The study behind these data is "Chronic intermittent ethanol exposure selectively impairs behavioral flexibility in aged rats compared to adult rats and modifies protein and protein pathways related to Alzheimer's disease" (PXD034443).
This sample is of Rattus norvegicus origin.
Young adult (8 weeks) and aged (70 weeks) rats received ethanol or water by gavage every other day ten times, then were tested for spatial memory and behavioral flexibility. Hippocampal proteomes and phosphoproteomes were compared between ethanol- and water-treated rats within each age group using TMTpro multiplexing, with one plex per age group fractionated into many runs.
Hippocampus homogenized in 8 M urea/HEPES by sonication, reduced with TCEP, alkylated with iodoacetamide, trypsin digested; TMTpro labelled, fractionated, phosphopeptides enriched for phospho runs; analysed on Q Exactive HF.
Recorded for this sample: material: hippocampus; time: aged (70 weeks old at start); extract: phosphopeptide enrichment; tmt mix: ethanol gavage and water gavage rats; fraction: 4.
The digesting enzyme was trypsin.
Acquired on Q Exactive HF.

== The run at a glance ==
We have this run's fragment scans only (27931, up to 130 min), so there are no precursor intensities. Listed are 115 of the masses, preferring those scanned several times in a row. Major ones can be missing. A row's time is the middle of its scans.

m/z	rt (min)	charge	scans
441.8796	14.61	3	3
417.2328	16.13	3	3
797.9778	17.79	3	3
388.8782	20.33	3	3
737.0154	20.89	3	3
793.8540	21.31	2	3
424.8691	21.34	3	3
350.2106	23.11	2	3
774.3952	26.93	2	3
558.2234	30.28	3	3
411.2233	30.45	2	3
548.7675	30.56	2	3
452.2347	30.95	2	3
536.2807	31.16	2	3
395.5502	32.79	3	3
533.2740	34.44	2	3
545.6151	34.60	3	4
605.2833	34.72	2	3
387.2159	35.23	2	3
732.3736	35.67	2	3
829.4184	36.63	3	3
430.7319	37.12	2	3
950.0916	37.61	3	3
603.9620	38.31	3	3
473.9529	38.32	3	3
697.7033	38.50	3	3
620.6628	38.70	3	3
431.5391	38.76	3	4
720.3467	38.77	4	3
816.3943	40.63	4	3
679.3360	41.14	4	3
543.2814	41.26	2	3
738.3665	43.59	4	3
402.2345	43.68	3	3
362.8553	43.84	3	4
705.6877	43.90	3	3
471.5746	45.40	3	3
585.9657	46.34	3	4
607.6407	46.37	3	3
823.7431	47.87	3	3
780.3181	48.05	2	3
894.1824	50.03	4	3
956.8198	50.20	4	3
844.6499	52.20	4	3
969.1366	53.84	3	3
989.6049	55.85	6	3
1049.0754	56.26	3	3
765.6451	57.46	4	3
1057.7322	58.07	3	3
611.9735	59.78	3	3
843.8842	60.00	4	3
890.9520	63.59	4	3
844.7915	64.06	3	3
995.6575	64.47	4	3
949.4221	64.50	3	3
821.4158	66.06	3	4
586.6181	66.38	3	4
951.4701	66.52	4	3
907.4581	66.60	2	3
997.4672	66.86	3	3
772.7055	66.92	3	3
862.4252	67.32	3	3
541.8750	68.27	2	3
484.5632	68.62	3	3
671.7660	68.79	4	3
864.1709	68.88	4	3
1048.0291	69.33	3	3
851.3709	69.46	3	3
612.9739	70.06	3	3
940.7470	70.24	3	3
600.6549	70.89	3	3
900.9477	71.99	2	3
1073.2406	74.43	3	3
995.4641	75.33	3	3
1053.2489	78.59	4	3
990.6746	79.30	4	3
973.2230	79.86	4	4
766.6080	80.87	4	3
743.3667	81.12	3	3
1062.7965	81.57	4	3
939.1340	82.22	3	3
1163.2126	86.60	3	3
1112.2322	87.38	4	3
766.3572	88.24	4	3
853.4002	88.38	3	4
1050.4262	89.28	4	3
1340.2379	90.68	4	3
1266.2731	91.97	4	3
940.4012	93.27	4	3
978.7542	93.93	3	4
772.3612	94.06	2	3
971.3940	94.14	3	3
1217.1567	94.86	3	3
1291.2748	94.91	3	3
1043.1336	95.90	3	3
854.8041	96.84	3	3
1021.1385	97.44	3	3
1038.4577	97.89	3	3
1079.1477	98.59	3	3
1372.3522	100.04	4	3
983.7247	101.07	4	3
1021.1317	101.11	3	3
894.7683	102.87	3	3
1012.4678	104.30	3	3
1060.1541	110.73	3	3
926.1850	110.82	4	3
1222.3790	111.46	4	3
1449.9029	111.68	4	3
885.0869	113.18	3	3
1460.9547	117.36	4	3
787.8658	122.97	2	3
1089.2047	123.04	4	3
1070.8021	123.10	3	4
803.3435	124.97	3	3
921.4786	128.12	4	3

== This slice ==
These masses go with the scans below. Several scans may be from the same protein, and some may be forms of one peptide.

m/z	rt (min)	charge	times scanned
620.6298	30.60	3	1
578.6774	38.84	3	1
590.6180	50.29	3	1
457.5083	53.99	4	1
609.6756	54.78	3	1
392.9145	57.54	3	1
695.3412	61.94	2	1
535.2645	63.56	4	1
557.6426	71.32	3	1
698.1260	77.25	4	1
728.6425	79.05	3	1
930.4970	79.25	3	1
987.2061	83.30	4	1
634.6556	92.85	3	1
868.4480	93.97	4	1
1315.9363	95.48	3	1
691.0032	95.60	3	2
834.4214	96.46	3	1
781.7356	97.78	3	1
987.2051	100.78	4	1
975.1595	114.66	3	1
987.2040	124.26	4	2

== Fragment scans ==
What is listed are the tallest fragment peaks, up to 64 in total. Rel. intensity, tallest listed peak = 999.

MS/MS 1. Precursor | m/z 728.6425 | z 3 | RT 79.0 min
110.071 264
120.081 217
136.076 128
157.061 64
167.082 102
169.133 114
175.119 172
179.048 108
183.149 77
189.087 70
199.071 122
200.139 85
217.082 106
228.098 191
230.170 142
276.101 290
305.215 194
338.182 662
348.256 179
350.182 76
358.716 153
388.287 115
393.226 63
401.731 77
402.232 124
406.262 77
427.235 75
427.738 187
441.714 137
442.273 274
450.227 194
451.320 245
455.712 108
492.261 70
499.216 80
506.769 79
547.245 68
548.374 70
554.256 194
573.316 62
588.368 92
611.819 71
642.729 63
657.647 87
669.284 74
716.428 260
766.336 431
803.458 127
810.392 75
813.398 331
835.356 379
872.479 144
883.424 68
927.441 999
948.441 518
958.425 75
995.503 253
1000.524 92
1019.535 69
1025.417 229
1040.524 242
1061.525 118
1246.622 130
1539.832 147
Leading candidate: (+304.21)-HMS(+79.97)GNNLIS(+79.97)PDTDYR [confident, 99%]
Source protein: Similar to KIAA1128 protein (Predicted), isoform CRA_a (Ccser2, A6K9I4)
Identified fragments:
- H immonium, 110.071
- Y immonium, 136.076
- y1, 175.119
- int(DT-CO), 189.087
- int(DT-H2O), 199.071
- int(DT), 217.082
- whole tag, 305.215
- y2, 338.182
- b4-H3PO4^2+, 350.182
- b1, 442.273
- y4, 554.256
- b2, 573.316
- y5, 669.284
- y6, 766.336
- b5-H3PO4, 813.398
- y7-H3PO4, 835.356
- b6-H3PO4, 927.441
- y8-H3PO4, 948.441
- b6, 1025.417
- b7-H3PO4, 1040.524
- y9-H3PO4, 1061.525

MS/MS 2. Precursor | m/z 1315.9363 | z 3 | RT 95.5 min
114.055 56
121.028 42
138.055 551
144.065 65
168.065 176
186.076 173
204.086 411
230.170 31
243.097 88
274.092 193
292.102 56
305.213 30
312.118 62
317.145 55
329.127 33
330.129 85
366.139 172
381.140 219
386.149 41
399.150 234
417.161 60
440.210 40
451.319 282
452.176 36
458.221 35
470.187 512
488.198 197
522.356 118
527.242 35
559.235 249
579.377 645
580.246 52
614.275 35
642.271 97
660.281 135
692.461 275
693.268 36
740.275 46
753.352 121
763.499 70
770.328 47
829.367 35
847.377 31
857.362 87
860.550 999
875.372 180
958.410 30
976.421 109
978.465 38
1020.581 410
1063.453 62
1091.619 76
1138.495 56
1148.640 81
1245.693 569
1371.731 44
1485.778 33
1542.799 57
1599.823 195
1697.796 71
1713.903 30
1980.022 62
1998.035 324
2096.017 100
Leading candidate: (+42.01)-AESSAATQSPSVSSSSSGAEPSTLGGGGGS(+79.97)PGAC(+57.02)PALGAK(+304.21) [confident, 99%]
Source protein: Reticulon-3 (Rtn3, Q6RJR6)
Identified fragments:
- b1, 114.055
- b2, 243.097
- whole tag, 305.213
- b3-H2O, 312.118
- int(TQS), 317.145
- int(AC(+57.02)P), 329.127
- b3, 330.129
- int(PGAC(+57.02)), 386.149
- b4-H2O, 399.150
- b4, 417.161
- y1, 451.319
- int(PSVSS), 458.221
- b5-H2O, 470.187
- b5, 488.198
- y2, 522.356
- b6, 559.235
- y3, 579.377
- b7-H2O, 642.271
- b7, 660.281
- y4, 692.461
- y5, 763.499
- b8-H2O, 770.328
- a9, 847.377
- b9-H2O, 857.362
- y6, 860.550
- b9, 875.372
- y7, 1020.581
- y8, 1091.619
- y9, 1148.640
- y10, 1245.693
- y12-H3PO4, 1371.731
- y14-H3PO4, 1485.778
- y15-H3PO4, 1542.799
- y16-H3PO4, 1599.823
- y16, 1697.796
- y20-H3PO4, 1998.035
- y20, 2096.017

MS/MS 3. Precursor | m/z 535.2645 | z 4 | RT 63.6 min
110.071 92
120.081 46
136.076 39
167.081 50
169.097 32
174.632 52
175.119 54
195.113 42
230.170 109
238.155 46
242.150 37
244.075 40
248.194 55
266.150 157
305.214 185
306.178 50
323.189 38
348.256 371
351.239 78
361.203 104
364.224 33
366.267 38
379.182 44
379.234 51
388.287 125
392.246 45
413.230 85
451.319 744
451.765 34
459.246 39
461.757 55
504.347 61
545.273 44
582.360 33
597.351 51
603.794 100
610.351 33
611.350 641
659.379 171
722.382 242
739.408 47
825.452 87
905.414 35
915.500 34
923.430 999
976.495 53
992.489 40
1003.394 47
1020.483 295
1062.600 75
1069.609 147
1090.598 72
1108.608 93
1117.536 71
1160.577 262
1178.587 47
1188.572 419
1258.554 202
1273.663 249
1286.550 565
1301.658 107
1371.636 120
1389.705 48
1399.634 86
Leading candidate: (+304.21)-ERS(+79.97)PS(+79.97)PPAIQC(+57.02)K(+304.21) [confident, 99%]
Source protein: Gse1 coiled-coil protein (Gse1, A0A8I6AG34)
Identified fragments:
- int(PA), 169.097
- int(PP), 195.113
- int(IQ), 242.150
- int(PPA), 266.150
- whole tag, 305.214
- y2^2+, 306.178
- b3^2+, 379.182
- int(PPAI), 379.234
- y1, 451.319
- y2, 611.350
- b3-H3PO4, 659.379
- y3-NH3, 722.382
- y3, 739.408
- b5-H3PO4, 923.430
- b5-H2O, 1003.394
- b6-H3PO4, 1020.483
- b7-H3PO4, 1117.536
- b8-H3PO4, 1188.572
- a8, 1258.554
- b8, 1286.550
- b9-H3PO4, 1301.658
- a9, 1371.636
- b9, 1399.634

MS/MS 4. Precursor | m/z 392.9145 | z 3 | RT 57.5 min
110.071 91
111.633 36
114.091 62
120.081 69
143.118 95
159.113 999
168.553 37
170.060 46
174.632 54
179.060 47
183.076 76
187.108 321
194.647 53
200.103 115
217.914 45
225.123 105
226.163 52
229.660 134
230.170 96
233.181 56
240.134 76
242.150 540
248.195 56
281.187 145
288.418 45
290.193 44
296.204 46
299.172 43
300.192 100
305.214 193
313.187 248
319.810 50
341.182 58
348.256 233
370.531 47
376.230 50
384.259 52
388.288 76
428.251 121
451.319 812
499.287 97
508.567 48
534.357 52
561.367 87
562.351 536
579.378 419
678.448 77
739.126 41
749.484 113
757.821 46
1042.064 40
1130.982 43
Leading candidate: SVLQAVQK(+304.21) [tentative, 50%]; else SVIQAVQK(+304.21) [tentative, 50%]
The sequence fits with Ile and with Leu.
Source protein: Reticulon-3 (Rtn3, Q6RJR6) (or a close relative)
Identified fragments (first sequence):
- a2, 159.113
- b2, 187.108
- int(QA), 200.103
- y1^2+, 226.163
- int(LQ), 242.150
- y2^2+, 290.193
- int(QAV), 299.172
- b3, 300.192
- whole tag, 305.214
- int(LQA), 313.187
- b4, 428.251
- y1, 451.319
- b5, 499.287
- y2-H2O, 561.367
- y2-NH3, 562.351
- y2, 579.378
- y3, 678.448
- y4, 749.484

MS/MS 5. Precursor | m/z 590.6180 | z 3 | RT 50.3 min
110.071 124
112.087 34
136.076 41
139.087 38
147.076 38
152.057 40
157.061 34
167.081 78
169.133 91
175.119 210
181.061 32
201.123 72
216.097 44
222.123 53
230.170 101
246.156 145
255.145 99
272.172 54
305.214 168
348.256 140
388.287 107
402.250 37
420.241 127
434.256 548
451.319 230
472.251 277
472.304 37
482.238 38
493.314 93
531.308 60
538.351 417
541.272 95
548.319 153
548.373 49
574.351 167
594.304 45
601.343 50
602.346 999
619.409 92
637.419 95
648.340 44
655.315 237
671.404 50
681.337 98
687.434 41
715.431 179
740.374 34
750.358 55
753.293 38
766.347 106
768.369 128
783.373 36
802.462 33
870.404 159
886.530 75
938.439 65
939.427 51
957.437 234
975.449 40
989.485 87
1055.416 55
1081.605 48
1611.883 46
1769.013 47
Leading candidate: (+304.21)-EPAISSQNS(+79.97)PEAR [confident, 99%]
Source protein: Transcription elongation factor A protein 1 (Tcea1, Q4KLL0)
Identified fragments:
- R-NH3 immonium, 112.087
- y1, 175.119
- int(IS), 201.123
- int(SQ), 216.097
- y2, 246.156
- whole tag, 305.214
- b1, 434.256
- y4, 472.251
- b2, 531.308
- y5-H3PO4, 541.272
- a3, 574.351
- b3, 602.346
- y6-H3PO4, 655.315
- a4, 687.434
- b4, 715.431
- y6, 753.293
- y7-H3PO4, 783.373
- b5, 802.462
- y8-H3PO4, 870.404
- y9-H3PO4, 957.437
- y9, 1055.416

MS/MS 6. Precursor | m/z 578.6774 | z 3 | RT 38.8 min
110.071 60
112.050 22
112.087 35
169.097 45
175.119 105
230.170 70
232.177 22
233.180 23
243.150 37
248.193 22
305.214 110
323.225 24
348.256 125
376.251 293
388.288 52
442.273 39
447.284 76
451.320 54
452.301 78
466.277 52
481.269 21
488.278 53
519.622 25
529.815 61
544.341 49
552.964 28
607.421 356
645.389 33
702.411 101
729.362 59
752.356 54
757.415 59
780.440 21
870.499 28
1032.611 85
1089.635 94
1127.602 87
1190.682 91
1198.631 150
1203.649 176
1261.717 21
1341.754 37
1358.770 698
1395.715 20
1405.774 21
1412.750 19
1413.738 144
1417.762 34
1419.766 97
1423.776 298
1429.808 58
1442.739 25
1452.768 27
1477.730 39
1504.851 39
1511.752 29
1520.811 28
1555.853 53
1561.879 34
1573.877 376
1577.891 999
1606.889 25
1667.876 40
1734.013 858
Leading candidate: (+304.21)-APATGPAAADK(+304.21)R [confident, 99%]
Source protein: Potassium/sodium hyperpolarization-activated cyclic nucleotide-gated channel 1 (Hcn1, Q9JKB0)
Identified fragments:
- R-NH3 immonium, 112.087
- y1, 175.119
- whole tag, 305.214
- a1, 348.256
- b1, 376.251
- b3, 544.341
- y2, 607.421
- b4, 645.389
- b5, 702.411
- b7, 870.499
- y7, 1032.611
- y8, 1089.635
- b10, 1127.602
- y9, 1190.682
- y10, 1261.717
- y11-NH3, 1341.754
- y11, 1358.770
- p, 1734.013

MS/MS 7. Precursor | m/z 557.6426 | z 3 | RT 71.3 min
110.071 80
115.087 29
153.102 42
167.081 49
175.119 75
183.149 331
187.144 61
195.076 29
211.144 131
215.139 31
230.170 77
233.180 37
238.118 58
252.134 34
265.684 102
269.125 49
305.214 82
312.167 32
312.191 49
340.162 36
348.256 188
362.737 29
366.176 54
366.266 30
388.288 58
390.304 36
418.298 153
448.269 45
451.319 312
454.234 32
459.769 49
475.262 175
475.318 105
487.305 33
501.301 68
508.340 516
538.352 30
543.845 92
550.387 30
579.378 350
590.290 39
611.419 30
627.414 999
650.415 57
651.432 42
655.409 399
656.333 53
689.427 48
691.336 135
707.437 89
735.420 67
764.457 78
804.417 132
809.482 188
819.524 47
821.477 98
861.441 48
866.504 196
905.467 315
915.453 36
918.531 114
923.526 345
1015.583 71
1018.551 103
Leading candidate: (+304.21)-LGT(+79.97)PPGGGAAGK(+304.21) [confident, 99%]
Source protein: Potassium/sodium hyperpolarization-activated cyclic nucleotide-gated channel 1 (Hcn1, Q9JKB0)
Identified fragments:
- int(PPG), 252.134
- int(PGGG), 269.125
- whole tag, 305.214
- int(PGGGA), 340.162
- int(PPGGG), 366.176
- a1, 390.304
- b1, 418.298
- y1, 451.319
- y8^2+, 459.769
- b2, 475.318
- y2, 508.340
- y3, 579.378
- y10-NH3^2+, 590.290
- y4, 650.415
- b4-H3PO4, 655.409
- b3, 656.333
- y5, 707.437
- y6, 764.457
- b6-H3PO4, 809.482
- y7, 821.477
- b7-H3PO4, 866.504
- y8, 918.531
- b8-H3PO4, 923.526
- y9, 1015.583

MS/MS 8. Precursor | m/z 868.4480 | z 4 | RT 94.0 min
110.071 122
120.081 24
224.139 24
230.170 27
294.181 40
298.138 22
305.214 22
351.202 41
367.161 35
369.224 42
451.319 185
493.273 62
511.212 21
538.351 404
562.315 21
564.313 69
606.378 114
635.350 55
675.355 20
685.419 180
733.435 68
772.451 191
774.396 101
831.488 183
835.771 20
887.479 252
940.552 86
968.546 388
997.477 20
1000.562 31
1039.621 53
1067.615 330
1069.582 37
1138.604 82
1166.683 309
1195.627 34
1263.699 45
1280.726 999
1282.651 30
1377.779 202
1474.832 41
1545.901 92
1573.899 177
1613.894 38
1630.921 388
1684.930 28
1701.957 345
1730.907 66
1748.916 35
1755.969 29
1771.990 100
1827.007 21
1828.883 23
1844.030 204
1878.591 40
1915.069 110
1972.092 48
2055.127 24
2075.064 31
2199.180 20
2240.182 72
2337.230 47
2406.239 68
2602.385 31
Leading candidate: (+304.21)-TSLPQHVVNPPVGAAAAGTSGSS(+79.97)LDSFSK(+304.21) [tentative, 45%]; else (+304.21)-TSLPQHVVNPPVGAAAAGTS(+79.97)GSSLDSFSK(+304.21) [doubtful, 25%]; else (+304.21)-TSLPQHVVNPPVGAAAAGT(+79.97)SGSSLDSFSK(+304.21) [doubtful, 15%]; else (+304.21)-TSLPQHVVNPPVGAAAAGTSGS(+79.97)SLDSFSK(+304.21) [doubtful, 10%]
These differ only in where the modification sits.
Source protein: Proline-rich transmembrane protein 3 (Prrt3, D3ZWQ0)
Identified fragments (first sequence):
- H immonium, 110.071
- F immonium, 120.081
- int(PPV), 294.181
- whole tag, 305.214
- int(PPVG), 351.202
- y1, 451.319
- int(PPVGAA), 493.273
- y2, 538.351
- b3, 606.378
- int(PQHVVN), 675.355
- y3, 685.419
- y4, 772.451
- b5, 831.488
- y5, 887.479
- a6, 940.552
- b6, 968.546
- y6, 1000.562
- a7, 1039.621
- b7, 1067.615
- y7-H3PO4, 1069.582
- b8, 1166.683
- b9-NH3, 1263.699
- b9, 1280.726
- b10, 1377.779
- b11, 1474.832
- a12, 1545.901
- b12, 1573.899
- b13-NH3, 1613.894
- b13, 1630.921
- b14-NH3, 1684.930
- b14, 1701.957
- b15-NH3, 1755.969
- b16-NH3, 1827.007
- b16, 1844.030
- b17, 1915.069
- b18, 1972.092
- b19-H2O, 2055.127
- b21-H2O, 2199.180

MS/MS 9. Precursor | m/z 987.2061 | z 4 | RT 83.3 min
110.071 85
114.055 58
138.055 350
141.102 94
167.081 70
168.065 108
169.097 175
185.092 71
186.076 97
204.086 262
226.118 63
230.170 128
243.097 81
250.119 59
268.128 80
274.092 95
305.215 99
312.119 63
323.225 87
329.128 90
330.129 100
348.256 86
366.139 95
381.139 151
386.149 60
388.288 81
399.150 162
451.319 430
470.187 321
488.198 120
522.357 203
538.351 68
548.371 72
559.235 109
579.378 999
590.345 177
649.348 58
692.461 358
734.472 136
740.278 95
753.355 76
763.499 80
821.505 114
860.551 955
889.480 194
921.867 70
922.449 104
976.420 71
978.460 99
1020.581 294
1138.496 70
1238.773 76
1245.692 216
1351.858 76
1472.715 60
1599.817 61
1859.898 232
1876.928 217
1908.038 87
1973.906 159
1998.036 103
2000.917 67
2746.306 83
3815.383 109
Same neutral mass as scan 2, in a different charge state, but 12 min earlier. A modification may sit on another residue here, which would move the fragments between the two sites. The peaks in common include that scan's y1, y2, y3, y4, y5, y6, y7 and y10.
Leading candidate: (+42.01)-AESSAATQS(+79.97)PSVSSSSSGAEPSTLGGGGGSPGAC(+57.02)PALGAK(+304.21) [tentative, 60%]; else (+42.01)-AESSAATQSPSVSSSSSGAEPSTLGGGGGS(+79.97)PGAC(+57.02)PALGAK(+304.21) [doubtful, 10%]; else (+42.01)-AESSAAT(+79.97)QSPSVSSSSSGAEPSTLGGGGGSPGAC(+57.02)PALGAK(+304.21) [doubtful, 5%]; else anything else [doubtful, 25%]
These differ only in where the modification sits.
Source protein: Reticulon-3 (Rtn3, Q6RJR6), if the peptide is right
Identified fragments (first sequence):
- b1, 114.055
- int(PA-CO), 141.102
- int(PS-H2O), 167.081
- int(PA), 169.097
- int(PS), 185.092
- int(PGA), 226.118
- b2, 243.097
- whole tag, 305.215
- b3-H2O, 312.119
- int(AC(+57.02)P), 329.128
- b3, 330.129
- int(PGAC(+57.02)), 386.149
- b4-H2O, 399.150
- y1, 451.319
- b5-H2O, 470.187
- b5, 488.198
- y2, 522.357
- b6, 559.235
- y3, 579.378
- y4, 692.461
- y5, 763.499
- y6, 860.551
- y7, 1020.581
- y10, 1245.692
- y16-H2O, 1599.817
- y20-H2O, 1998.036

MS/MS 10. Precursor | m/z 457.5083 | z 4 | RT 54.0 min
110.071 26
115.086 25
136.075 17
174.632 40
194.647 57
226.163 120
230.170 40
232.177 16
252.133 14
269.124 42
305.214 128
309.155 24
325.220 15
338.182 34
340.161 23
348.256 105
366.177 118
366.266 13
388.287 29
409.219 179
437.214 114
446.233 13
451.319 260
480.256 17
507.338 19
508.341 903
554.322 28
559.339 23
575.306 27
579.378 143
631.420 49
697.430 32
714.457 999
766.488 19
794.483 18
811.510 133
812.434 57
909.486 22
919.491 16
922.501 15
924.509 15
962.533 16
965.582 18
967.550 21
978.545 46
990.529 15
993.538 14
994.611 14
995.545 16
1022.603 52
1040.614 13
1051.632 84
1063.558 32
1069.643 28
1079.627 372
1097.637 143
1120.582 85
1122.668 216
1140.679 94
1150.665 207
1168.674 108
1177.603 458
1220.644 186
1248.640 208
Against scan 7, this peptide measures about 156.10 Da heavier. Shared peaks include scan 7's y1, y2 and y3. Shifted by that mass: scan 7's b2 to 631.420 (b3 here), b3 to 812.434 (b4 here).
Leading candidate: (+304.21)-RLGT(+79.97)PPGGGAAGK(+304.21) [confident, 99%]
Source protein: Potassium/sodium hyperpolarization-activated cyclic nucleotide-gated channel 1 (Hcn1, Q9JKB0)
Identified fragments:
- y1^2+, 226.163
- int(PPG), 252.133
- int(PGGG), 269.124
- whole tag, 305.214
- int(PPGG), 309.155
- int(PGGGA), 340.161
- int(PPGGG), 366.177
- int(PPGGGA), 437.214
- y1, 451.319
- y2, 508.341
- y3, 579.378
- b3, 631.420
- b4-H3PO4, 714.457
- b5-H3PO4, 811.510
- b4, 812.434
- b5, 909.486
- b7-H3PO4, 965.582
- b8-H3PO4, 1022.603
- b7, 1063.558
- b9-H3PO4, 1079.627
- b8, 1120.582
- b10-H3PO4, 1150.665
- b9, 1177.603
- a10, 1220.644
- b10, 1248.640

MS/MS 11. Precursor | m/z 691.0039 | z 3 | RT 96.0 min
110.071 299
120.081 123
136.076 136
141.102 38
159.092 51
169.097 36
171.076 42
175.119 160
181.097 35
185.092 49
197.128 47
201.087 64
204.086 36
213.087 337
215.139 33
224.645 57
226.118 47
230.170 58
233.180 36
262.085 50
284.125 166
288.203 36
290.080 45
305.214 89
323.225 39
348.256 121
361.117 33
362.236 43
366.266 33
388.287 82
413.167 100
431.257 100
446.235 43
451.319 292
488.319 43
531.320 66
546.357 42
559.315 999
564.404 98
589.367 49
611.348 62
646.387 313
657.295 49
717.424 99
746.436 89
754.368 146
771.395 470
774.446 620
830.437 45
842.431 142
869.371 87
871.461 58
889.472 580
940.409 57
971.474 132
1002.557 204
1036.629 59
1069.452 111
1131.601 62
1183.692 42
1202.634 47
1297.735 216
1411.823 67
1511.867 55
Leading candidate: (+304.21)-GS(+79.97)QPDAELDGAGTSLLR [confident, 99%]
Source protein: Proline-rich transmembrane protein 3 (Prrt3, D3ZWQ0)
Identified fragments:
- y1, 175.119
- int(PD-CO), 185.092
- int(AE), 201.087
- int(PD), 213.087
- int(QP), 226.118
- int(PDA), 284.125
- y2, 288.203
- whole tag, 305.214
- b1, 362.236
- int(PDAE), 413.167
- b2-H3PO4, 431.257
- y4, 488.319
- b3-H3PO4, 559.315
- y5, 589.367
- y6, 646.387
- b3, 657.295
- y7, 717.424
- b5-H3PO4, 771.395
- y8, 774.446
- b6-H3PO4, 842.431
- b5, 869.371
- y9-H2O, 871.461
- y9, 889.472
- b6, 940.409
- b7-H3PO4, 971.474
- y10, 1002.557
- b7, 1069.452
- y11, 1131.601
- y12, 1202.634

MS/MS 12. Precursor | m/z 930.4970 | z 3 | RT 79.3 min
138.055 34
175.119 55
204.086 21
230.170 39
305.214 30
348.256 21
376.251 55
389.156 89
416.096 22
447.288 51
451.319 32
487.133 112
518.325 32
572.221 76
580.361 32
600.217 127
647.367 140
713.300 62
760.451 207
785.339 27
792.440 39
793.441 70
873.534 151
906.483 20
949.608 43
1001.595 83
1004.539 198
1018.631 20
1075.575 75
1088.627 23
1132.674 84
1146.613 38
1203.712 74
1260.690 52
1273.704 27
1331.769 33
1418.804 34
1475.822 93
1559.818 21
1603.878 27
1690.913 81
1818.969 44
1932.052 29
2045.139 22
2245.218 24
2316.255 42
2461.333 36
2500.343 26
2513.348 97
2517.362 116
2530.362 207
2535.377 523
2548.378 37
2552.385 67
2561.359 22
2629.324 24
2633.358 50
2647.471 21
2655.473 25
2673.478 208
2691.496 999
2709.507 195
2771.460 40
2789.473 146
Leading candidate: (+304.21)-AAAELLQSQGSQAGGS(+79.97)QTLK(+304.21)R [fairly confident, 95%]
Source protein: Septin (Septin6, A0A8I6AA08)
Identified fragments:
- y1, 175.119
- whole tag, 305.214
- a1, 348.256
- b1, 376.251
- b2, 447.288
- b3, 518.325
- b4, 647.367
- b5, 760.451
- b6, 873.534
- y5, 949.608
- b7, 1001.595
- y6-H3PO4, 1018.631
- b8, 1088.627
- y8-H3PO4, 1132.674
- y9-H3PO4, 1203.712
- b10, 1273.704
- y10-H3PO4, 1331.769
- y11-H3PO4, 1418.804
- y12-H3PO4, 1475.822
- b13, 1559.818
- y13-H3PO4, 1603.878
- y14-H3PO4, 1690.913
- y15-H3PO4, 1818.969
- y16-H3PO4, 1932.052
- y17-H3PO4, 2045.139
- y19-H3PO4, 2245.218
- y20-H3PO4, 2316.255
- p, 2789.473

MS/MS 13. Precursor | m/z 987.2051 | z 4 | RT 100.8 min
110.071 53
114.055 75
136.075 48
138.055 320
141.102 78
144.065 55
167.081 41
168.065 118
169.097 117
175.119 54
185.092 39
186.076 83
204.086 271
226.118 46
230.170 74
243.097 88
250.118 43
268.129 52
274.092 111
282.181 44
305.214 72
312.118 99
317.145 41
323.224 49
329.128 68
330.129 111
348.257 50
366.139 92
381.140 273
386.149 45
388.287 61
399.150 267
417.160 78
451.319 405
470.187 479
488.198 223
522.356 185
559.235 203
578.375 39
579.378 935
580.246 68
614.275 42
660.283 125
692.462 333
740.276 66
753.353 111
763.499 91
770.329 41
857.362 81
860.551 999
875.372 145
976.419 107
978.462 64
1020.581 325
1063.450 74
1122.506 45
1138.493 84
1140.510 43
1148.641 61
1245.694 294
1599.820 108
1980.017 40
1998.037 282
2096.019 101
Leading candidate: (+42.01)-AESSAATQSPSVSSSSSGAEPSTLGGGGGS(+79.97)PGAC(+57.02)PALGAK(+304.21) [doubtful, 35%]; else (+42.01)-AESSAATQSPS(+79.97)VSSSSSGAEPSTLGGGGGSPGAC(+57.02)PALGAK(+304.21) [doubtful, 20%]; else (+42.01)-AESSAATQSPSVSSSSSGAEPS(+79.97)TLGGGGGSPGAC(+57.02)PALGAK(+304.21) [doubtful, 5%]; else (+42.01)-AESSAATQSPSVS(+79.97)SSSSGAEPSTLGGGGGSPGAC(+57.02)PALGAK(+304.21) [doubtful, 5%]; else anything else [doubtful, 35%]
These differ only in where the modification sits.
Source protein: Reticulon-3 (Rtn3, Q6RJR6), if the peptide is right
Identified fragments (first sequence):
- b1, 114.055
- int(PA-CO), 141.102
- int(SP-H2O), 167.081
- int(PA), 169.097
- int(SP), 185.092
- int(PGA), 226.118
- b2, 243.097
- int(PAL), 282.181
- whole tag, 305.214
- b3-H2O, 312.118
- int(TQS), 317.145
- int(AC(+57.02)P), 329.128
- b3, 330.129
- int(PGAC(+57.02)), 386.149
- b4-H2O, 399.150
- b4, 417.160
- y1, 451.319
- b5-H2O, 470.187
- b5, 488.198
- y2, 522.356
- b6, 559.235
- y3, 579.378
- b7, 660.283
- y4, 692.462
- y5, 763.499
- b8-H2O, 770.329
- b9-H2O, 857.362
- y6, 860.551
- b9, 875.372
- y7, 1020.581
- b12-H2O, 1140.510
- y9, 1148.641
- y10, 1245.694
- y16-H3PO4, 1599.820
- y20-H3PO4, 1998.037
- y20, 2096.019

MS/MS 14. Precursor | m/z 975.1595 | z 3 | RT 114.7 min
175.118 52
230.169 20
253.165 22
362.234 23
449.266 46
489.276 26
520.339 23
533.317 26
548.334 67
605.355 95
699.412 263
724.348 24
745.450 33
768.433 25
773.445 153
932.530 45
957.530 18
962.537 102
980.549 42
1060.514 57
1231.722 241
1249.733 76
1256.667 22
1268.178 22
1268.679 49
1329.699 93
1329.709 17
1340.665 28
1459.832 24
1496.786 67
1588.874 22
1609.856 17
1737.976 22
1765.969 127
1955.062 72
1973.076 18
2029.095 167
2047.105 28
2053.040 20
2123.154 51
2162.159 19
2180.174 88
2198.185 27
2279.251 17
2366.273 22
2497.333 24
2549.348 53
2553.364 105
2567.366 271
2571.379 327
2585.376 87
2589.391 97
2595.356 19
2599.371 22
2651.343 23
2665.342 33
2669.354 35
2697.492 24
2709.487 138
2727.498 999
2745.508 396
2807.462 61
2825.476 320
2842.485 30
Leading candidate: (+304.21)-GSVGPAPSLS(+79.97)ELDLRPPS(+79.97)PINLSR [fairly confident, 95%]; else (+304.21)-GSVGPAPS(+79.97)LSELDLRPPS(+79.97)PINLSR [doubtful, 5%]
These differ only in where the modification sits.
Source protein: Proline-rich transmembrane protein 3 (Prrt3, D3ZWQ0)
Identified fragments (first sequence):
- y1, 175.118
- b1, 362.234
- b2, 449.266
- y4, 489.276
- a3, 520.339
- b3, 548.334
- b4, 605.355
- y6, 699.412
- a6, 745.450
- y7-H3PO4, 768.433
- b6, 773.445
- b8, 957.530
- y9-H3PO4, 962.537
- b17-H3PO4^2+, 980.549
- y9, 1060.514
- y11-H3PO4, 1231.722
- b11-H3PO4, 1268.679
- y11, 1329.709
- y13-H3PO4, 1459.832
- b13-H3PO4, 1496.786
- y14-H3PO4, 1588.874
- b14-H3PO4, 1609.856
- b15-H3PO4, 1765.969
- y18-H3PO4, 2053.040
- b23-H3PO4, 2651.343

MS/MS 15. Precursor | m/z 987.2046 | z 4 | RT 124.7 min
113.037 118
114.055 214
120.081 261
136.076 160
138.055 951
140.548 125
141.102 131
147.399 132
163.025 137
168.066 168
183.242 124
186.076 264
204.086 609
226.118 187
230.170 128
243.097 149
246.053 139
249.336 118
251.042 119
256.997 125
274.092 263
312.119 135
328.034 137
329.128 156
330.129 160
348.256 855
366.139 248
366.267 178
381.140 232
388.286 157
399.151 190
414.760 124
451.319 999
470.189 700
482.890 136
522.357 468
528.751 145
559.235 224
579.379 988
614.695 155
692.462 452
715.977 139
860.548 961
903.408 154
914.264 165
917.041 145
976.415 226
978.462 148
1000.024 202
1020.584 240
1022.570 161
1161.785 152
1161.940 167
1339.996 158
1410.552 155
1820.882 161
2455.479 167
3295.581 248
Same neutral mass as scan 2, in a different charge state, but 29 min later. A modification may sit on another residue here, which would move the fragments between the two sites. Shared peaks include scan 2's b3, b6, y1, y2, y3, y4, y6 and y7.
Leading candidate: (+42.01)-AESSAATQS(+79.97)PSVSSSSSGAEPSTLGGGGGSPGAC(+57.02)PALGAK(+304.21) [leaning, 65%]; else (+42.01)-AESSAATQSPSVSSSSSGAEPSTLGGGGGS(+79.97)PGAC(+57.02)PALGAK(+304.21) [doubtful, 5%]; else anything else [doubtful, 30%]
These differ only in where the modification sits.
Source protein: Reticulon-3 (Rtn3, Q6RJR6), if the peptide is right
Identified fragments (first sequence):
- b1, 114.055
- int(PGA), 226.118
- b2, 243.097
- b3-H2O, 312.119
- int(AC(+57.02)P), 329.128
- b3, 330.129
- b4-H2O, 399.151
- y1, 451.319
- b5-H2O, 470.189
- y2, 522.357
- b6, 559.235
- y3, 579.379
- y4, 692.462
- y6, 860.548
- y7, 1020.584

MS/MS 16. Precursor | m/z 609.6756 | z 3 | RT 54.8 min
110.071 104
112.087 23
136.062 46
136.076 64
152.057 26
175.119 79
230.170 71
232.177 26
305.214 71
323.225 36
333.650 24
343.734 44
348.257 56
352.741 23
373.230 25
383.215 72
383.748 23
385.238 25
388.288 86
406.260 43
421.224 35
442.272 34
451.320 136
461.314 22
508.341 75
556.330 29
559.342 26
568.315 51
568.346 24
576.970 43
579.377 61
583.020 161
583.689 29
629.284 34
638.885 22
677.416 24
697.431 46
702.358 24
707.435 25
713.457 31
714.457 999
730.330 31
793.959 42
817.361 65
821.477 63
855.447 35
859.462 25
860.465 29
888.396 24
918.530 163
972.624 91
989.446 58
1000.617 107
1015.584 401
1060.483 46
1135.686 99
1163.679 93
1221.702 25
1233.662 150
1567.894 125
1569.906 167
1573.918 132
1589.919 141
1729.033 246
Same neutral mass as scan 10, at another charge. Recurring here: that scan's y1, y2 and y3.
Leading candidate: (+304.21)-RLGT(+79.97)PPGGGAAGK(+304.21) [confident, 99%]
Source protein: Potassium/sodium hyperpolarization-activated cyclic nucleotide-gated channel 1 (Hcn1, Q9JKB0)
Identified fragments:
- R-NH3 immonium, 112.087
- whole tag, 305.214
- b5-H3PO4^2+, 406.260
- y1, 451.320
- b1, 461.314
- y2, 508.341
- y3, 579.377
- y5, 707.435
- b4-H3PO4, 714.457
- y7, 821.477
- y8, 918.530
- y9, 1015.584
- b11-H3PO4, 1221.702

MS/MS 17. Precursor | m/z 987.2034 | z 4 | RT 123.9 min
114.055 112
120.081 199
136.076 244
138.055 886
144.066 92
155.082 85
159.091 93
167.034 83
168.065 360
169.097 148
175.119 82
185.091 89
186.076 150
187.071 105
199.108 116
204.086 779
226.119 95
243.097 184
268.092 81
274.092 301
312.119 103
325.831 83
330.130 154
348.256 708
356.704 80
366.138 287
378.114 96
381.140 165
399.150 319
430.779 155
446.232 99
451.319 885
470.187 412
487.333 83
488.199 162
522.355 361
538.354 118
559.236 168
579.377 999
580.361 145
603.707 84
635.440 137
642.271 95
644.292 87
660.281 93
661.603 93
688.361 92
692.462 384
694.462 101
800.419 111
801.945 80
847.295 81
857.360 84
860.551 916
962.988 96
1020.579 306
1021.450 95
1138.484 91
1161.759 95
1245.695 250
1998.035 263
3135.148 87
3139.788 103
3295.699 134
Same neutral mass as scan 2, in a different charge state, but 28 min later. A modification may sit on another residue here, which would move the fragments between the two sites. Recurring here: scan 2's b7, y1, y2, y3, y4, y6, y7 and y10.
Leading candidate: (+42.01)-AESSAATQS(+79.97)PSVSSSSSGAEPSTLGGGGGSPGAC(+57.02)PALGAK(+304.21) [leaning, 65%]; else (+42.01)-AESSAATQSPSVSSSSSGAEPSTLGGGGGS(+79.97)PGAC(+57.02)PALGAK(+304.21) [doubtful, 15%]; else anything else [doubtful, 20%]
These differ only in where the modification sits.
Source protein: Reticulon-3 (Rtn3, Q6RJR6), if the peptide is right
Identified fragments (first sequence):
- b1, 114.055
- int(PG), 155.082
- int(PA), 169.097
- int(PS), 185.091
- int(PGA), 226.119
- b2, 243.097
- b3-H2O, 312.119
- b3, 330.130
- b4-H2O, 399.150
- y6^2+, 430.779
- y1, 451.319
- b5-H2O, 470.187
- b5, 488.199
- y2, 522.355
- b6, 559.236
- y3, 579.377
- b7-H2O, 642.271
- b7, 660.281
- y4, 692.462
- y16-H2O^2+, 800.419
- b9-H3PO4, 857.360
- y6, 860.551
- y7, 1020.579
- y10, 1245.695
- y20-H2O, 1998.035

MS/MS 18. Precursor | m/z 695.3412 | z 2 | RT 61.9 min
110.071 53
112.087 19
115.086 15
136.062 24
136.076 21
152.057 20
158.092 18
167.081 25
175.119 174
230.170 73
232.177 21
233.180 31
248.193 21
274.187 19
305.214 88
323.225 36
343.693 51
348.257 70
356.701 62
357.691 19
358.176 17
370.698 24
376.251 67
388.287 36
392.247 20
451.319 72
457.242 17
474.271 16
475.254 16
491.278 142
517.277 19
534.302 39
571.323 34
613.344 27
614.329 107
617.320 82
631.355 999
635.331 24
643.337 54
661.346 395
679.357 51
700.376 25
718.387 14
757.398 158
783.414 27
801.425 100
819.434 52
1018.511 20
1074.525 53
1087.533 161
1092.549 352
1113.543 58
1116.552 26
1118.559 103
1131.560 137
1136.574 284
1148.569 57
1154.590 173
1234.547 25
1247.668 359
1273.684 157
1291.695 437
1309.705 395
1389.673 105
Leading candidate: (+304.21)-ADT(+79.97)SPPYVR [leaning, 70%]; else (+304.21)-ADTS(+79.97)PPYVR [doubtful, 30%]
These differ only in where the modification sits.
Source protein: Zinc finger protein 219 (Zfp219, A6KEF7)
Identified fragments (first sequence):
- R-NH3 immonium, 112.087
- Y immonium, 136.076
- y1-NH3, 158.092
- y1, 175.119
- y2, 274.187
- whole tag, 305.214
- a1, 348.257
- int(PPY), 358.176
- b1, 376.251
- int(PPYV), 457.242
- b2, 491.278
- y4-NH3, 517.277
- y4, 534.302
- y5-NH3, 614.329
- y5, 631.355
- b4-H3PO4, 661.346
- y6-H2O, 700.376
- y6, 718.387
- y7-H3PO4, 801.425
- b7-H3PO4, 1018.511
- p, 1389.673

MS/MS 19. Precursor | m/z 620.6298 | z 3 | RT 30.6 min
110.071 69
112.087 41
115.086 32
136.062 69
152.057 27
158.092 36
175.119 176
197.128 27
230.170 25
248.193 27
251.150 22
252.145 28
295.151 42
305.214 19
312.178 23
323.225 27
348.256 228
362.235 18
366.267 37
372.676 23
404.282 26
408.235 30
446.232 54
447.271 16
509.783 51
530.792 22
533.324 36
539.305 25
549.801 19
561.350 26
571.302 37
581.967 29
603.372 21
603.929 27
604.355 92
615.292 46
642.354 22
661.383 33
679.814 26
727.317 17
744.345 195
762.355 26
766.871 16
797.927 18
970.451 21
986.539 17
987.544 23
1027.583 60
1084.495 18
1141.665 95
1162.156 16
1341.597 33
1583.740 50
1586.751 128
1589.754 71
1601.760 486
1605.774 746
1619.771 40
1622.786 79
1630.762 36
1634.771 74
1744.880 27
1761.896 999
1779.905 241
Leading candidate: (+304.21)-VEQNSRPVS(+79.97)C(+57.02)SGR [fairly confident, 85%]; else anything else [doubtful, 15%]
Source protein: Actin nucleation-promoting factor WASL (Wasl, O08816)
Identified fragments:
- R-NH3 immonium, 112.087
- y1-NH3, 158.092
- y1, 175.119
- whole tag, 305.214
- y7-H3PO4^2+, 372.676
- b1, 404.282
- b6^2+, 509.783
- b2, 533.324
- b7-NH3^2+, 549.801
- y11-H3PO4^2+, 615.292
- b9-H3PO4^2+, 642.354
- b3, 661.383
- y12-H3PO4^2+, 679.814
- y7-H3PO4, 744.345
- b10-H2O^2+, 762.355

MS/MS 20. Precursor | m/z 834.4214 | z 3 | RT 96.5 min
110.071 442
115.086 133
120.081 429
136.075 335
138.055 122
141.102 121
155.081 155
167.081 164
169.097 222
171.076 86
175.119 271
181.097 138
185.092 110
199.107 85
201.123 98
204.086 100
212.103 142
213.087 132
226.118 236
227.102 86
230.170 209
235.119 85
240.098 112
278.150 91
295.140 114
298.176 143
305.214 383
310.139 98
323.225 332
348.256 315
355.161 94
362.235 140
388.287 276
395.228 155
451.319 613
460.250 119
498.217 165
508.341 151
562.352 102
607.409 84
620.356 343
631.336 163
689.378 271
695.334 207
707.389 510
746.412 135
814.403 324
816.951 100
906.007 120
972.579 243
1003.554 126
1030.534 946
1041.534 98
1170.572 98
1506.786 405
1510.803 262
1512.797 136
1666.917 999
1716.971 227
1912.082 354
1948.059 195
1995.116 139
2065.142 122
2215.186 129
Leading candidate: (+304.21)-STS(+79.97)PTHYSLLPSLQMDALR [doubtful, 30%]; else (+304.21)-S(+79.97)TSPTHYSLLPSLQMDALR [doubtful, 10%]; else (+304.21)-STSPTHY(+79.97)SLLPSLQMDALR [doubtful, 10%]; else (+304.21)-ST(+79.97)SPTHYSLLPSLQMDALR [doubtful, 5%]; else anything else [tentative, 45%]
These differ only in where the modification sits.
Source protein: Connector enhancer of kinase suppressor of ras 2 (Cnksr2, Q9Z1T4), if the peptide is right
Identified fragments (first sequence):
- H immonium, 110.071
- Y immonium, 136.075
- y1, 175.119
- whole tag, 305.214
- y9, 1030.534
- y13, 1506.786

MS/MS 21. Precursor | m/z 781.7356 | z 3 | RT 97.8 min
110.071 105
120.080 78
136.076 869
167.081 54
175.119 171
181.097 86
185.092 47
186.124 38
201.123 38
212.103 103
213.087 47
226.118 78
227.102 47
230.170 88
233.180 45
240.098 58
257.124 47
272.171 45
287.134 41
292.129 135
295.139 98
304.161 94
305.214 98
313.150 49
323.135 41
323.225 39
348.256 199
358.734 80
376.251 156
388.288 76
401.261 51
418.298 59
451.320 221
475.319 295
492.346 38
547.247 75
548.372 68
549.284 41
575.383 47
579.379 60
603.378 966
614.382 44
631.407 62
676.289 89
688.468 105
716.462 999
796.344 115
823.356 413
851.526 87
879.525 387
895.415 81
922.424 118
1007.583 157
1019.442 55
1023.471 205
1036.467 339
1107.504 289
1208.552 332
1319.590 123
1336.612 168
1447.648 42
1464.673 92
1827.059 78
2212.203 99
Leading candidate: (+304.21)-AVQLYQQTANVFENEER [confident, 99%]
Source protein: Gamma-soluble NSF attachment protein (Napg, A6IXL2)
Identified fragments:
- F immonium, 120.080
- Y immonium, 136.076
- y1, 175.119
- int(QQ), 257.124
- y2-NH3, 287.134
- int(YQ), 292.129
- y2, 304.161
- whole tag, 305.214
- a1, 348.256
- b1, 376.251
- b2, 475.319
- y4, 547.247
- a3, 575.383
- b3, 603.378
- y5, 676.289
- a4, 688.468
- b4, 716.462
- y6, 823.356
- a5, 851.526
- b5, 879.525
- y7, 922.424
- b6, 1007.583
- y8-NH3, 1019.442
- y8, 1036.467
- y9, 1107.504
- y10, 1208.552
- y11-NH3, 1319.590
- y11, 1336.612
- y12-NH3, 1447.648
- y12, 1464.673

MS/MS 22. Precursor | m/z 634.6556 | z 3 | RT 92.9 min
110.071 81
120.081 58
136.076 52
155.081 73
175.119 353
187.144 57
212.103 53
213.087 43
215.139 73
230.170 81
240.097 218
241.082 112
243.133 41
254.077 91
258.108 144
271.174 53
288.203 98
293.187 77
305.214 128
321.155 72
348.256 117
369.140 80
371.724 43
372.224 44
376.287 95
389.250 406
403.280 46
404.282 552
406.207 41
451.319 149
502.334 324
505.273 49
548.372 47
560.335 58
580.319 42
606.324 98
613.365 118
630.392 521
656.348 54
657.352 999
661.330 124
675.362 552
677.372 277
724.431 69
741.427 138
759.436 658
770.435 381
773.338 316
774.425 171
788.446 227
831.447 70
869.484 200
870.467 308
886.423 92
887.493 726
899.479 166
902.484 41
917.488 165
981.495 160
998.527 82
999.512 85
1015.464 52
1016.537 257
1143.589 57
Leading candidate: (+304.21)-VSS(+79.97)DLEQEQLTIR [tentative, 60%]; else (+304.21)-VS(+79.97)SDLEQEQLTIR [doubtful, 35%]
These differ only in where the modification sits.
Source protein: Reticulon-3 (Rtn3, Q6RJR6)
Identified fragments (first sequence):
- y1, 175.119
- int(LT-CO), 187.144
- int(LT), 215.139
- int(EQ-H2O), 240.097
- int(LE), 243.133
- int(EQ), 258.108
- y2-NH3, 271.174
- y2, 288.203
- whole tag, 305.214
- y3-NH3, 372.224
- a1, 376.287
- y3, 389.250
- b1, 404.282
- y4, 502.334
- b3-H3PO4, 560.335
- y5-NH3, 613.365
- y5, 630.392
- b4-H3PO4, 675.362
- y6-H2O, 741.427
- y6, 759.436
- b4, 773.338
- b5-H3PO4, 788.446
- y7-H2O, 869.484
- y7-NH3, 870.467
- b5, 886.423
- y7, 887.493
- b6-H3PO4, 917.488
- y8-H2O, 998.527
- y8-NH3, 999.512
- b6, 1015.464
- y8, 1016.537

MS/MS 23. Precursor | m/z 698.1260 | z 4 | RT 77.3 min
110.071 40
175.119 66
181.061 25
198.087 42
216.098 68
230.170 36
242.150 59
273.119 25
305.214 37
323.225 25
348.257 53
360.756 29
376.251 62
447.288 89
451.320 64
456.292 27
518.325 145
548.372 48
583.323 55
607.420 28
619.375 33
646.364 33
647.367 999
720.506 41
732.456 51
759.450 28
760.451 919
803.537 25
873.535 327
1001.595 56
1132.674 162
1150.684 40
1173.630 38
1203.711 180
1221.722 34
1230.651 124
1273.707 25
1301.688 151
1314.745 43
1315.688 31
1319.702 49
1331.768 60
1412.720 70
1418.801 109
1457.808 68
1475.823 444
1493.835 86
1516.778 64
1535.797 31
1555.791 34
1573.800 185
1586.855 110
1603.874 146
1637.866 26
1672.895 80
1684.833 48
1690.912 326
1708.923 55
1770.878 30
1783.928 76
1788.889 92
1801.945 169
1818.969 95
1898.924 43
Same neutral mass as scan 12, in a different charge state, but 2 min earlier. A modification may sit on another residue here, which would move the fragments between the two sites. The peaks in common include that scan's b2, b3, b4, b5, b6, b7, b10 and y1.
Leading candidate: (+304.21)-AAAELLQSQGSQAGGSQT(+79.97)LK(+304.21)R [leaning, 75%]; else (+304.21)-AAAELLQSQGSQAGGS(+79.97)QTLK(+304.21)R [doubtful, 25%]
These differ only in where the modification sits.
Source protein: Septin (Septin6, A0A8I6AA08)
Identified fragments (first sequence):
- y1, 175.119
- int(QS-H2O), 198.087
- int(QS), 216.098
- int(LQ), 242.150
- int(SQG), 273.119
- whole tag, 305.214
- a1, 348.257
- y3^2+, 360.756
- b1, 376.251
- b2, 447.288
- b3, 518.325
- y2, 607.420
- a4, 619.375
- b4, 647.367
- y3, 720.506
- a5, 732.456
- b5, 760.451
- y4-H3PO4, 803.537
- b6, 873.535
- b7, 1001.595
- y8-H3PO4, 1132.674
- y7, 1173.630
- y9-H3PO4, 1203.711
- y8, 1230.651
- b10, 1273.707
- y9, 1301.688
- y10-H3PO4, 1331.768
- y10-NH3, 1412.720
- y11-H3PO4, 1418.801
- y12-H3PO4, 1475.823
- y11, 1516.778
- y12-H2O, 1555.791
- y12, 1573.800
- y13-H3PO4, 1603.874
- y13-NH3, 1684.833
- y14-H3PO4, 1690.912
- y14-H2O, 1770.878
- y14, 1788.889
- y15-H3PO4, 1818.969
- y15-H2O, 1898.924

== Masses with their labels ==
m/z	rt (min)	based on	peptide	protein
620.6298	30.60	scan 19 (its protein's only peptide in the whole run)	(+304.21)-VEQNSRPVS(+79.97)C(+57.02)SGR	Wasl (rests on one peptide)
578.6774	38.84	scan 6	(+304.21)-APATGPAAADK(+304.21)R	Hcn1
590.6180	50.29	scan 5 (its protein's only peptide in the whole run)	(+304.21)-EPAISSQNS(+79.97)PEAR	Tcea1 (rests on one peptide)
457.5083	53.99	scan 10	(+304.21)-RLGT(+79.97)PPGGGAAGK(+304.21)	Hcn1
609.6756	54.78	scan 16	(+304.21)-RLGT(+79.97)PPGGGAAGK(+304.21)	Hcn1
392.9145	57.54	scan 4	SVLQAVQK(+304.21) (I or L uncertain)	Rtn3 (or a close relative)
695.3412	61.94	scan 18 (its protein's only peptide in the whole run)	(+304.21)-ADT(+79.97)SPPYVR (site uncertain)	Zfp219 (rests on one peptide)
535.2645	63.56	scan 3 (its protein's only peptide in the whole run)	(+304.21)-ERS(+79.97)PS(+79.97)PPAIQC(+57.02)K(+304.21)	Gse1 (rests on one peptide)
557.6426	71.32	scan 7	(+304.21)-LGT(+79.97)PPGGGAAGK(+304.21)	Hcn1
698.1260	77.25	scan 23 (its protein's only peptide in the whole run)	(+304.21)-AAAELLQSQGSQAGGSQT(+79.97)LK(+304.21)R (site uncertain)	Septin6 (rests on one peptide)
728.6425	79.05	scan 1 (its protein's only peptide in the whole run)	(+304.21)-HMS(+79.97)GNNLIS(+79.97)PDTDYR	Ccser2 (rests on one peptide)
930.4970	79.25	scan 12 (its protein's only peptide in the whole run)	(+304.21)-AAAELLQSQGSQAGGS(+79.97)QTLK(+304.21)R	Septin6 (rests on one peptide)
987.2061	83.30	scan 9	(+42.01)-AESSAATQS(+79.97)PSVSSSSSGAEPSTLGGGGGSPGAC(+57.02)PALGAK(+304.21) (uncertain)	Rtn3, if the peptide is right
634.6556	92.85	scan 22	(+304.21)-VSS(+79.97)DLEQEQLTIR (site uncertain)	Rtn3
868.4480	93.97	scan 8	(+304.21)-TSLPQHVVNPPVGAAAAGTSGSS(+79.97)LDSFSK(+304.21) (site uncertain)	Prrt3
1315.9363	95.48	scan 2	(+42.01)-AESSAATQSPSVSSSSSGAEPSTLGGGGGS(+79.97)PGAC(+57.02)PALGAK(+304.21)	Rtn3
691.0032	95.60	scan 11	(+304.21)-GS(+79.97)QPDAELDGAGTSLLR	Prrt3
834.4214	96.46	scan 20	(+304.21)-STS(+79.97)PTHYSLLPSLQMDALR (only a guess)	Cnksr2, if the peptide is right
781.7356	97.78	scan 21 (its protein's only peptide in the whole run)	(+304.21)-AVQLYQQTANVFENEER	Napg (rests on one peptide)
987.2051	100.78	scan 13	(+42.01)-AESSAATQSPSVSSSSSGAEPSTLGGGGGS(+79.97)PGAC(+57.02)PALGAK(+304.21) (only a guess)	Rtn3, if the peptide is right
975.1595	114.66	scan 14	(+304.21)-GSVGPAPSLS(+79.97)ELDLRPPS(+79.97)PINLSR (site uncertain)	Prrt3
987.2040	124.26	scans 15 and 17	(+42.01)-AESSAATQS(+79.97)PSVSSSSSGAEPSTLGGGGGSPGAC(+57.02)PALGAK(+304.21) (uncertain)	Rtn3, if the peptide is right

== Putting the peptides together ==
- Scans 2, 4 and 22: 3 peptides of Reticulon-3 (Rtn3, Q6RJR6). These scans cover residues 2-41, 651-663 and 806-813 of its 940 residues. 1 of the peptides could also come from a close relative. Scans 9, 13, 15 and 17 may belong here too.
- Scans 6, 7, 10 and 16: 3 peptides of Potassium/sodium hyperpolarization-activated cyclic nucleotide-gated channel 1 (Hcn1, Q9JKB0). These scans cover residues 25-48 of its 902 residues.
- Scans 8, 11 and 14: 3 peptides of Proline-rich transmembrane protein 3 (Prrt3, D3ZWQ0). These scans cover residues 787-810, 849-865 and 878-906 of its 978 residues.